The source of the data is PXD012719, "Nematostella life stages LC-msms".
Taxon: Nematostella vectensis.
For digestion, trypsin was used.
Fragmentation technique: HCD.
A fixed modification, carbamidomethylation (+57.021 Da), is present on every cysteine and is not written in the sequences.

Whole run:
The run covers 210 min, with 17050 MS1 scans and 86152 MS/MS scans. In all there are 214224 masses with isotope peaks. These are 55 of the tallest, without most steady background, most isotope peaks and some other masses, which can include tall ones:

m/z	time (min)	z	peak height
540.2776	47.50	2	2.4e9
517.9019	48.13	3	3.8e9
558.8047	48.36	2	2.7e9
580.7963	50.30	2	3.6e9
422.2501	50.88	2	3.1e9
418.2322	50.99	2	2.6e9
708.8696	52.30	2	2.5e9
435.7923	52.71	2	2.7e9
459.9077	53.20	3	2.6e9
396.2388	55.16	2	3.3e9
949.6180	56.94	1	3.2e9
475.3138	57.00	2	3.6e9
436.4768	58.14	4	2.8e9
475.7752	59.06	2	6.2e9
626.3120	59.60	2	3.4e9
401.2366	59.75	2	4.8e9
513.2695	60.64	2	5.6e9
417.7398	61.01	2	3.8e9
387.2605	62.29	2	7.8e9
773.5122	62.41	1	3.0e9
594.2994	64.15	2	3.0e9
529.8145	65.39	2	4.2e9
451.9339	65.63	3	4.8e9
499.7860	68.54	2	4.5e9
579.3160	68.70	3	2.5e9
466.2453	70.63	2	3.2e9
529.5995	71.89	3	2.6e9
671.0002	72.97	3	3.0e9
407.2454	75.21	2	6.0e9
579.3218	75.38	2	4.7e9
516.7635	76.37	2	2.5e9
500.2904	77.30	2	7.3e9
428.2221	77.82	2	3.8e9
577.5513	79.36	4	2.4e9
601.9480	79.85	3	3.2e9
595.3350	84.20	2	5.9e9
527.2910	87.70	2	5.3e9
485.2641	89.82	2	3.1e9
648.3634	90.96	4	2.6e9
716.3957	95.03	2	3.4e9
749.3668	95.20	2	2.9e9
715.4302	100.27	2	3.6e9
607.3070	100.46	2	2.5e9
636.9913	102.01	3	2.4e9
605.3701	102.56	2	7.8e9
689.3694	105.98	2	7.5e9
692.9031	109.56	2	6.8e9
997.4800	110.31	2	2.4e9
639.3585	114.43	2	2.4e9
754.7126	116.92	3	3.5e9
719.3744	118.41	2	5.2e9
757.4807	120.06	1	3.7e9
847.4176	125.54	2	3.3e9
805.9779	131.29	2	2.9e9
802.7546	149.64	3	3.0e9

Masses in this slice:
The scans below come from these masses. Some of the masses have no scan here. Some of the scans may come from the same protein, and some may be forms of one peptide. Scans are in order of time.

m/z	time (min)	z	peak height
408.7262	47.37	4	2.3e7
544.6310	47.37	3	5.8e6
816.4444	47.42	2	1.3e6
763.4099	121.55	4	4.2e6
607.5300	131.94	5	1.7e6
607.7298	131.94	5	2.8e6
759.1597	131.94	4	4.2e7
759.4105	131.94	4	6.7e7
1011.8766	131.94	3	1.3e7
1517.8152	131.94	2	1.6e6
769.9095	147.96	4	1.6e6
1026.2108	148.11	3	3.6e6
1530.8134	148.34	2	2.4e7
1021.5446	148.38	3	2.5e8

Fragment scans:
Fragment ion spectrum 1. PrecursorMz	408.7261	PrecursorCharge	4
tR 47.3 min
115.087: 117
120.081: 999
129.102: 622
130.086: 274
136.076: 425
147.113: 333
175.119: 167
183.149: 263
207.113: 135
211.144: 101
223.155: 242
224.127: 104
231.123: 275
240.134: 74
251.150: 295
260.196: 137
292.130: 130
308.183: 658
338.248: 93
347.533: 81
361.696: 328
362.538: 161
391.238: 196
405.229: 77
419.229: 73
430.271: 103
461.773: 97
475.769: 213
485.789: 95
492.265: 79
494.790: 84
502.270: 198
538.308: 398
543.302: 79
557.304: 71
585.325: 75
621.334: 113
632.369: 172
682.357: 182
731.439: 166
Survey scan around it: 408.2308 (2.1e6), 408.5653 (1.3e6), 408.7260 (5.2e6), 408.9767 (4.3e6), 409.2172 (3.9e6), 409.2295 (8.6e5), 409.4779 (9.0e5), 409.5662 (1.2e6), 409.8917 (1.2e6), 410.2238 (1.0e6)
What each peak is: 147.113 -> y1 +K, 260.196 -> y2 +L, 391.238 -> y3 +M, 682.357 -> y5 +YQ, 251.150 -> b2 +HL, 419.229 -> b7++, 475.769 -> b8++ +L, 557.304 -> b9++ +Y, 621.334 -> b10++ +Q, 129.102 -> y1-H2O, 130.086 -> y1-NH3, 502.270 -> y4-NH3, 585.325 -> b5-H2O, 361.696 -> b6-H2O++, 223.155 -> a2, 136.076 -> immonium Y
Candidate: HLSHKHPLYQMLK
P(correct): 99%

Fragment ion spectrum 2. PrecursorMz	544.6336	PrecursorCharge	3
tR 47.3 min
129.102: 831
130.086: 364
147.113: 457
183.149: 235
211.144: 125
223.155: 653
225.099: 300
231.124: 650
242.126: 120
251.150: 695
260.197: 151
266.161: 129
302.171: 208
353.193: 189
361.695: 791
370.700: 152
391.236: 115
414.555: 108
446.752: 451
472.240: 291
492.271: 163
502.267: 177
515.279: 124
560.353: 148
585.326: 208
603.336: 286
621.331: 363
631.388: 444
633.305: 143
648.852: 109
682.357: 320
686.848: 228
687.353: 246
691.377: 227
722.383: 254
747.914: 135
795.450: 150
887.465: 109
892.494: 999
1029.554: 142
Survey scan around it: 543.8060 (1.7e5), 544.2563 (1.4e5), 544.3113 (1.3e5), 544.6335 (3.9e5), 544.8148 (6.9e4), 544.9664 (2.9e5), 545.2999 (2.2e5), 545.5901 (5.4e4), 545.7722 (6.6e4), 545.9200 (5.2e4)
The same neutral mass as scan 1, at another charge and at about the same time. Recurring here: scan 1's b2, b10++, y1, y2, y3 and y5.
What each peak is: 147.113 -> y1 +K, 260.197 -> y2 +L, 391.236 -> y3 +M, 682.357 -> y5 +YQ, 795.450 -> y6 +L, 892.494 -> y7 +P, 446.752 -> y7++, 1029.554 -> y8 +H, 515.279 -> y8++, 691.377 -> y11++ +SHK, 747.914 -> y12++ +L, 251.150 -> b2 +HL, 603.336 -> b5 +SHK, 302.171 -> b5++, 370.700 -> b6++ +H, 621.331 -> b10++, 686.848 -> b11++ +M, 129.102 -> y1-H2O, 130.086 -> y1-NH3, 502.267 -> y4-NH3, 585.326 -> b5-H2O, 722.383 -> b6-H2O, 361.695 -> b6-H2O++, 223.155 -> a2, 183.149 -> internal PL-CO, 211.144 -> internal PL, 225.099 -> internal SH, 266.161 -> internal HK, 353.193 -> internal SHK, 633.305 -> internal PLYQM, 687.353 -> b11++ isotope
Candidate: HLSHKHPLYQMLK
P(correct): 99%

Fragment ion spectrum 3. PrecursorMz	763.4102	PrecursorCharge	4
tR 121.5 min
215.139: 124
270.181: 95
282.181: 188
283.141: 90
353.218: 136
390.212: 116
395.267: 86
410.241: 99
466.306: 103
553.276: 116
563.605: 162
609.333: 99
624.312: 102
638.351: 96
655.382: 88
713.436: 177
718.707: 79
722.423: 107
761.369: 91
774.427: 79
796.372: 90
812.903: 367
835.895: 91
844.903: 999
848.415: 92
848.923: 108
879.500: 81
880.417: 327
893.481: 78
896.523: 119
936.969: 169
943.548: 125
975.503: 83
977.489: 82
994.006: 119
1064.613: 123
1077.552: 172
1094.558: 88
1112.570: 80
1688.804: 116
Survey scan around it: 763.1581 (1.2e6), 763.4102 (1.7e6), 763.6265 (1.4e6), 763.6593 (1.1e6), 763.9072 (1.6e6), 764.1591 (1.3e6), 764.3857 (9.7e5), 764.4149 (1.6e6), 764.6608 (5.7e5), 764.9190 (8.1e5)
What each peak is: 390.212 -> y3 +GWK, 553.276 -> y4 +Y, 624.312 -> y5 +A, 761.369 -> y6 +H, 975.503 -> y8 +TL, 1112.570 -> y9 +H, 796.372 -> y13++, 1688.804 -> y14 +P, 844.903 -> y14++, 563.605 -> y14+++, 880.417 -> y15++ +A, 936.969 -> y16++ +L, 1077.552 -> y19++ +PAL, 718.707 -> y19+++, 270.181 -> b3 +GVL, 655.382 -> b7, 896.523 -> b10 +LGA, 1064.613 -> b12 +PA, 1094.558 -> y9-H2O, 812.903 -> y14-CH4SO++, 835.895 -> y14-H2O++, 353.218 -> b4-H2O, 638.351 -> b7-NH3, 879.500 -> b10-NH3, 215.139 -> internal LT, 282.181 -> internal PAL, 283.141 -> internal PGQ, 395.267 -> internal PALL, 466.306 -> internal PALLA
Candidate: GVLTANVLGAPALLAPGQFM(+15.99)HTLHAYGWK at M+1
P(correct): 95%

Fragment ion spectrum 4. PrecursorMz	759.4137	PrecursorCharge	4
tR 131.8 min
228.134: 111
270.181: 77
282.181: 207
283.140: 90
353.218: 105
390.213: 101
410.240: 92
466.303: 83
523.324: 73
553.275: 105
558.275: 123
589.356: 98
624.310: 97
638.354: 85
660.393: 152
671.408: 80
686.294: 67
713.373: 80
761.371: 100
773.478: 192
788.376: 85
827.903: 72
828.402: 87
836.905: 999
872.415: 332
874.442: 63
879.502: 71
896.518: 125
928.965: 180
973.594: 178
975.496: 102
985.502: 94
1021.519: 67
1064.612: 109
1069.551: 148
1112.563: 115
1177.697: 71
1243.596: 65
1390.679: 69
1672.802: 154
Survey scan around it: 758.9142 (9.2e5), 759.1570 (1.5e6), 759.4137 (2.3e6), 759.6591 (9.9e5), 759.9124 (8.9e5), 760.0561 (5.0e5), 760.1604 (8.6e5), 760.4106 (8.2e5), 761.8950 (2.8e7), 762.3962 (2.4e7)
What each peak is: 390.213 -> y3 +GWK, 553.275 -> y4 +Y, 624.310 -> y5 +A, 761.371 -> y6 +H, 874.442 -> y7 +L, 975.496 -> y8 +T, 1112.563 -> y9 +H, 1243.596 -> y10 +M, 1390.679 -> y11 +F, 788.376 -> y13++ +GQ, 1672.802 -> y14 +P, 836.905 -> y14++, 558.275 -> y14+++, 872.415 -> y15++ +A, 928.965 -> y16++ +L, 985.502 -> y17++ +L, 1069.551 -> y19++ +PA, 713.373 -> y19+++, 270.181 -> b3 +GVL, 896.518 -> b10, 1064.612 -> b12 +PA, 1177.697 -> b13 +L, 827.903 -> y14-H2O++, 828.402 -> y14-NH3++, 353.218 -> b4-H2O, 638.354 -> b7-NH3, 879.502 -> b10-NH3, 282.181 -> internal PAL, 283.140 -> internal PGQ, 466.303 -> internal PALLA
Candidate: GVLTANVLGAPALLAPGQFMHTLHAYGWK at M+1
P(correct): 99%

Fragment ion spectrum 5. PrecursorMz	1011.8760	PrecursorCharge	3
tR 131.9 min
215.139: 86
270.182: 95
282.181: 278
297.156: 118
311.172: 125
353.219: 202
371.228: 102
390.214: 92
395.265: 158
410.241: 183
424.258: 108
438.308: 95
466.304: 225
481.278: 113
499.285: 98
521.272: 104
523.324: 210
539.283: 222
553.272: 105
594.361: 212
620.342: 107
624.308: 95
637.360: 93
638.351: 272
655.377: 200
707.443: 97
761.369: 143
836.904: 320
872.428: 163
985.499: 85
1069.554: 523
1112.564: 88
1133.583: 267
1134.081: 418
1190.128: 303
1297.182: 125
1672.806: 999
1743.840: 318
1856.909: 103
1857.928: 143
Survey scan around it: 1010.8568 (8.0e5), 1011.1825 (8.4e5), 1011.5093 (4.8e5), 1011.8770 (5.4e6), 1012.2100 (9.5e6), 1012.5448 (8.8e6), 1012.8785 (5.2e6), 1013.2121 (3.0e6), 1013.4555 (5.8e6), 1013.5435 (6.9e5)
What each peak is: 390.214 -> y3 +GWK, 553.272 -> y4 +Y, 624.308 -> y5 +A, 761.369 -> y6 +H, 1112.564 -> y9 +HTL, 1672.806 -> y14, 836.904 -> y14++, 1743.840 -> y15 +A, 872.428 -> y15++, 1856.909 -> y16 +L, 985.499 -> y17++ +L, 1069.554 -> y19++ +PA, 1133.583 -> y21++ +GA, 1190.128 -> y22++ +L, 270.182 -> b3 +GVL, 371.228 -> b4 +T, 655.377 -> b7 +ANV, 353.219 -> b4-H2O, 424.258 -> b5-H2O, 539.283 -> b6-NH3, 637.360 -> b7-H2O, 638.351 -> b7-NH3, 215.139 -> internal LT, 282.181 -> internal PAL, 297.156 -> internal GAPA, 395.265 -> internal PALL, 466.304 -> internal PALLA, 1134.081 -> y21++ isotope, 1857.928 -> y16 isotope
Candidate: GVLTANVLGAPALLAPGQFMHTLHAYGWK
P(correct): 99%

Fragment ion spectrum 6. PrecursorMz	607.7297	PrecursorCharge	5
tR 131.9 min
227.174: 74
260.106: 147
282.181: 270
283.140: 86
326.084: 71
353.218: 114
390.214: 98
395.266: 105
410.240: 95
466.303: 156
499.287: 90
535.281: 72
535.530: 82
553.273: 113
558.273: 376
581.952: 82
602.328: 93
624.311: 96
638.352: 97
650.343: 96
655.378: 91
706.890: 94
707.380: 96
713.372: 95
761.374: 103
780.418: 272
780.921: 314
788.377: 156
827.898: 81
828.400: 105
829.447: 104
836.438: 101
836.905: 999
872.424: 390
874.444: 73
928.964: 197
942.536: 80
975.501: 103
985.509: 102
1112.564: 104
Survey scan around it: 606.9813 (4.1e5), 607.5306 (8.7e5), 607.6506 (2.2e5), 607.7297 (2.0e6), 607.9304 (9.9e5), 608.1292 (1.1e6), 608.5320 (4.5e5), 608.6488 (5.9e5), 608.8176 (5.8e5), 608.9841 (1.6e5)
What each peak is: 390.214 -> y3 +GWK, 553.273 -> y4 +Y, 624.311 -> y5 +A, 761.374 -> y6 +H, 975.501 -> y8 +TL, 1112.564 -> y9 +H, 788.377 -> y13++, 836.905 -> y14++ +P, 558.273 -> y14+++, 872.424 -> y15++ +A, 581.952 -> y15+++, 928.964 -> y16++ +L, 985.509 -> y17++ +L, 713.372 -> y19+++ +PA, 655.378 -> b7, 827.898 -> y14-H2O++, 828.400 -> y14-NH3++, 353.218 -> b4-H2O, 638.352 -> b7-NH3, 227.174 -> internal LL, 282.181 -> internal PAL, 283.140 -> internal PGQ, 395.266 -> internal PALL, 466.303 -> internal PALLA
Candidate: GVLTANVLGAPALLAPGQFMHTLHAYGWK at M+1
P(correct): 99%

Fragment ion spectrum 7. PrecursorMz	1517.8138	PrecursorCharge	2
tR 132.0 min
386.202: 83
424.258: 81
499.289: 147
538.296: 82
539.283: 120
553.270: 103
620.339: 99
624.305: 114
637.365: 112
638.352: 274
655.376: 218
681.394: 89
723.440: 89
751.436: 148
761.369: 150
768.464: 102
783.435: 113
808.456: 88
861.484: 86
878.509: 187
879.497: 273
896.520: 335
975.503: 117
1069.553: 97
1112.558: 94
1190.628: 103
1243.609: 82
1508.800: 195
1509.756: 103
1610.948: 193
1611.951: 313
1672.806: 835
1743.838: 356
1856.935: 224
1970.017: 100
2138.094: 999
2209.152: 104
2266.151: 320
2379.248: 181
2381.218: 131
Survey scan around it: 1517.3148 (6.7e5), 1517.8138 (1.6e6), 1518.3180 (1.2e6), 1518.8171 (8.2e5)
What each peak is: 553.270 -> y4, 624.305 -> y5 +A, 761.369 -> y6 +H, 975.503 -> y8 +TL, 1112.558 -> y9 +H, 1243.609 -> y10 +M, 1672.806 -> y14, 1743.838 -> y15 +A, 1856.935 -> y16 +L, 1970.017 -> y17 +L, 2138.094 -> y19 +PA, 1069.553 -> y19++, 2209.152 -> y20 +A, 2266.151 -> y21 +G, 2379.248 -> y22 +L, 655.376 -> b7, 768.464 -> b8 +L, 896.520 -> b10 +GA, 424.258 -> b5-H2O, 538.296 -> b6-H2O, 539.283 -> b6-NH3, 637.365 -> b7-H2O, 638.352 -> b7-NH3, 751.436 -> b8-NH3, 808.456 -> b9-NH3, 878.509 -> b10-H2O, 879.497 -> b10-NH3, 1508.800 -> prec-NH3++, 386.202 -> internal TANV
Candidate: GVLTANVLGAPALLAPGQFMHTLHAYGWK at M+1
P(correct): 99%

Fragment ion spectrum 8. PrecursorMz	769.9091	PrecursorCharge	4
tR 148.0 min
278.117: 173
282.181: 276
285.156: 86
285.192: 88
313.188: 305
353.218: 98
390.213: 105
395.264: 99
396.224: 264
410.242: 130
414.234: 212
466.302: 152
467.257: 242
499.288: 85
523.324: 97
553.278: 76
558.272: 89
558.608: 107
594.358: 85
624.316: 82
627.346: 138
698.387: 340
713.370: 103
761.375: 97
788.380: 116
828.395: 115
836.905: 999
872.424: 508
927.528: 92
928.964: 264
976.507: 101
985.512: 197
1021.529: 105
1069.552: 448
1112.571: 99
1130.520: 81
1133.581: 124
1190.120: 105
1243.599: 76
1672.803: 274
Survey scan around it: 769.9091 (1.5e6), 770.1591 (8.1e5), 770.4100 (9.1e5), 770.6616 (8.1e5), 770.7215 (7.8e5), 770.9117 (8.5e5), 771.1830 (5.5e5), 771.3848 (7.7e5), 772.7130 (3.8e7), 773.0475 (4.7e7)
Compared with scan 5, this peptide measures about 43.00 Da heavier. Shared peaks include scan 5's y9, y14, y14++, y15++, y17++, y19++, y21++ and y22++. Shifted by that mass: scan 5's b3 to 313.188, b4 to 414.234, b7 to 698.387.
What each peak is: 390.213 -> y3 +GWK, 553.278 -> y4 +Y, 624.316 -> y5 +A, 761.375 -> y6 +H, 1112.571 -> y9 +HTL, 1243.599 -> y10 +M, 788.380 -> y13++ +GQF, 1672.803 -> y14 +P, 836.905 -> y14++, 558.272 -> y14+++, 872.424 -> y15++ +A, 928.964 -> y16++ +L, 985.512 -> y17++ +L, 1069.552 -> y19++ +PA, 713.370 -> y19+++, 1133.581 -> y21++ +GA, 1190.120 -> y22++ +L, 313.188 -> b3 +(+43.01)-GVL, 414.234 -> b4 +T, 698.387 -> b7 +ANV, 828.395 -> y14-NH3++, 976.507 -> y17-H2O++, 396.224 -> b4-H2O, 467.257 -> b5-H2O, 285.192 -> a3, 282.181 -> internal PAL, 285.156 -> internal ANV, 353.218 -> internal APAL, 395.264 -> internal PALL, 466.302 -> internal PALLA, 558.608 -> y14+++ isotope
Candidate: (+43.01)-GVLTANVLGAPALLAPGQFMHTLHAYGWK
P(correct): 85%
Next best: something else, 15%

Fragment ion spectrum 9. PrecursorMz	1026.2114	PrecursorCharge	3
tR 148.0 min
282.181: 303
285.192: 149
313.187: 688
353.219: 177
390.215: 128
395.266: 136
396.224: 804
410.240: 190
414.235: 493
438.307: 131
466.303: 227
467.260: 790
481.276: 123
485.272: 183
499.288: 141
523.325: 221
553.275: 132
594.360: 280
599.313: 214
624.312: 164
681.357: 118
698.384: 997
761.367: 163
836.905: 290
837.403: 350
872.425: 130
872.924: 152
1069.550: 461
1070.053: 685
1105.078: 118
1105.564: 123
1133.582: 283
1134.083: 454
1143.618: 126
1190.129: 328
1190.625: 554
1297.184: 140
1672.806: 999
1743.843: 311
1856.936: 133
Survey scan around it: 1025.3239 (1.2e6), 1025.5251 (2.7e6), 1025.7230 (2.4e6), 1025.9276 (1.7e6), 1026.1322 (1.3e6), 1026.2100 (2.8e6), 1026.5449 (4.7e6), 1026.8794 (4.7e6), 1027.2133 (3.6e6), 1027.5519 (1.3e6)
Same neutral mass as scan 8, in a different charge state and at about the same time. Recurring here: that scan's y5, y6, y14, y14++, y15++, y19++, y21++ and y22++.
What each peak is: 390.215 -> y3 +GWK, 553.275 -> y4 +Y, 624.312 -> y5 +A, 761.367 -> y6 +H, 1672.806 -> y14, 836.905 -> y14++, 1743.843 -> y15 +A, 872.425 -> y15++, 1856.936 -> y16 +L, 1069.550 -> y19++ +PAL, 1105.078 -> y20++ +A, 1133.582 -> y21++ +G, 1190.129 -> y22++ +L, 313.187 -> b3 +(+43.01)-GVL, 414.235 -> b4 +T, 485.272 -> b5 +A, 599.313 -> b6 +N, 698.384 -> b7 +V, 396.224 -> b4-H2O, 467.260 -> b5-H2O, 681.357 -> b7-NH3, 285.192 -> a3, 282.181 -> internal PAL, 353.219 -> internal APAL, 395.266 -> internal PALL, 466.303 -> internal PALLA, 837.403 -> y14++ isotope, 872.924 -> y15++ isotope, 1070.053 -> y19++ isotope, 1134.083 -> y21++ isotope, 1190.625 -> y22++ isotope
Candidate: (+43.01)-GVLTANVLGAPALLAPGQFMHTLHAYGWK
P(correct): 90%

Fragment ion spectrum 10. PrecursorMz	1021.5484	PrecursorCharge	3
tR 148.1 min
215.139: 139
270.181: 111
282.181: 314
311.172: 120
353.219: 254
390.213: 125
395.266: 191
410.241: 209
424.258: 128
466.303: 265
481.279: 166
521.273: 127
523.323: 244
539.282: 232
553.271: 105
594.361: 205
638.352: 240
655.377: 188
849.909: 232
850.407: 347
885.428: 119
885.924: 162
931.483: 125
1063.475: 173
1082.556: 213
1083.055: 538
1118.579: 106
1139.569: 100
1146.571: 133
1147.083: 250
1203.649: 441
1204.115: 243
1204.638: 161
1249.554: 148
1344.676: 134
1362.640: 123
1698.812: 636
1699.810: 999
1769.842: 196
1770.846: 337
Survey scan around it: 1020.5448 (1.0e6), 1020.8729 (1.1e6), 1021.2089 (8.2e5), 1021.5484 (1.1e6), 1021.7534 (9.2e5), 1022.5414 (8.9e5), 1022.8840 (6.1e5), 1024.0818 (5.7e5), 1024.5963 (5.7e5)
What each peak is: 390.213 -> y3 +GWK, 553.271 -> y4 +Y, 1698.812 -> y14, 849.909 -> y14++, 1769.842 -> y15 +A, 885.428 -> y15++, 1082.556 -> y19++, 270.181 -> b3 +GVL, 655.377 -> b7, 353.219 -> b4-H2O, 424.258 -> b5-H2O, 539.282 -> b6-NH3, 638.352 -> b7-NH3, 282.181 -> internal PAL, 395.266 -> internal PALL, 466.303 -> internal PALLA, 850.407 -> y14++ isotope, 885.924 -> y15++ isotope, 1083.055 -> y19++ isotope, 1699.810 -> y14 isotope, 1770.846 -> y15 isotope
Candidate: GVLTANVLGAPALLAPGQFMHTLYAYGWK at M+3
P(correct): 90%

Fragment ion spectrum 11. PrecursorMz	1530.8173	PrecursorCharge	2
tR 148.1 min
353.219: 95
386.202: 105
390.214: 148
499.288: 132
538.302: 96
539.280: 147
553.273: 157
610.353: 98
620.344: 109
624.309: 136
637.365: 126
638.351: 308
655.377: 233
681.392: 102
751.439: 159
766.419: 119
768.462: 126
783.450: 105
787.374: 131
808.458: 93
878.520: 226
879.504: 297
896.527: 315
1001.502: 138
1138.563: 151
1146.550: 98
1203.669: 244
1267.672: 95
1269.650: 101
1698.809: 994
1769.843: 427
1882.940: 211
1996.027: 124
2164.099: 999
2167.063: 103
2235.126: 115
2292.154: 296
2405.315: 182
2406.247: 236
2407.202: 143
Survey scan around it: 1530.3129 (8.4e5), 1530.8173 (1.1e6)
What each peak is: 390.214 -> y3 +GWK, 553.273 -> y4 +Y, 624.309 -> y5 +A, 787.374 -> y6 +Y, 1001.502 -> y8 +TL, 1138.563 -> y9 +H, 1698.809 -> y14, 1769.843 -> y15 +A, 1882.940 -> y16 +L, 1996.027 -> y17 +L, 2164.099 -> y19 +PA, 2235.126 -> y20 +A, 2292.154 -> y21 +G, 655.377 -> b7, 768.462 -> b8 +L, 896.527 -> b10 +GA, 353.219 -> b4-H2O, 538.302 -> b6-H2O, 539.280 -> b6-NH3, 637.365 -> b7-H2O, 638.351 -> b7-NH3, 751.439 -> b8-NH3, 808.458 -> b9-NH3, 878.520 -> b10-H2O, 879.504 -> b10-NH3, 386.202 -> internal TANV
Candidate: GVLTANVLGAPALLAPGQFMHTLYAYGWK at M+1
P(correct): 99%

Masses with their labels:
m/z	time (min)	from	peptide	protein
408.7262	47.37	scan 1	HLSHKHPLYQMLK	Lipoxygenase domain-containing protein (A7RVF3)
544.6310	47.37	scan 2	HLSHKHPLYQMLK	Lipoxygenase domain-containing protein (A7RVF3)
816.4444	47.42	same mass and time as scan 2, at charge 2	HLSHKHPLYQMLK	Lipoxygenase domain-containing protein (A7RVF3)
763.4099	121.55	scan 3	GVLTANVLGAPALLAPGQFM(+15.99)HTLHAYGWK at M+1	a variant or close relative of Lipoxygenase domain-containing protein (A7RVF3)
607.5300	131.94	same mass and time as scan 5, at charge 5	GVLTANVLGAPALLAPGQFMHTLHAYGWK	a variant or close relative of Lipoxygenase domain-containing protein (A7RVF3)
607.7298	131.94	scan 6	GVLTANVLGAPALLAPGQFMHTLHAYGWK at M+1	a variant or close relative of Lipoxygenase domain-containing protein (A7RVF3)
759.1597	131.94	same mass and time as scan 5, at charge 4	GVLTANVLGAPALLAPGQFMHTLHAYGWK	a variant or close relative of Lipoxygenase domain-containing protein (A7RVF3)
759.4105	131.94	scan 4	GVLTANVLGAPALLAPGQFMHTLHAYGWK at M+1	a variant or close relative of Lipoxygenase domain-containing protein (A7RVF3)
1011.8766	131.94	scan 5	GVLTANVLGAPALLAPGQFMHTLHAYGWK	a variant or close relative of Lipoxygenase domain-containing protein (A7RVF3)
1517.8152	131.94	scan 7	GVLTANVLGAPALLAPGQFMHTLHAYGWK at M+1	a variant or close relative of Lipoxygenase domain-containing protein (A7RVF3)
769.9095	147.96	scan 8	(+43.01)-GVLTANVLGAPALLAPGQFMHTLHAYGWK	a variant or close relative of Lipoxygenase domain-containing protein (A7RVF3)
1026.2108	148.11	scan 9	(+43.01)-GVLTANVLGAPALLAPGQFMHTLHAYGWK	a variant or close relative of Lipoxygenase domain-containing protein (A7RVF3)
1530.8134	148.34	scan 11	GVLTANVLGAPALLAPGQFMHTLYAYGWK at M+1	Lipoxygenase domain-containing protein (A7RVF3)
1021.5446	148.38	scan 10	GVLTANVLGAPALLAPGQFMHTLYAYGWK at M+3	Lipoxygenase domain-containing protein (A7RVF3)

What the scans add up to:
- Scans 1, 2, 3, 4, 5, 6, 7, 8, 9, 10 and 11: 3 peptides of Lipoxygenase domain-containing protein (NEMVEDRAFT_v1g202723, A7RVF3) or of its close relatives.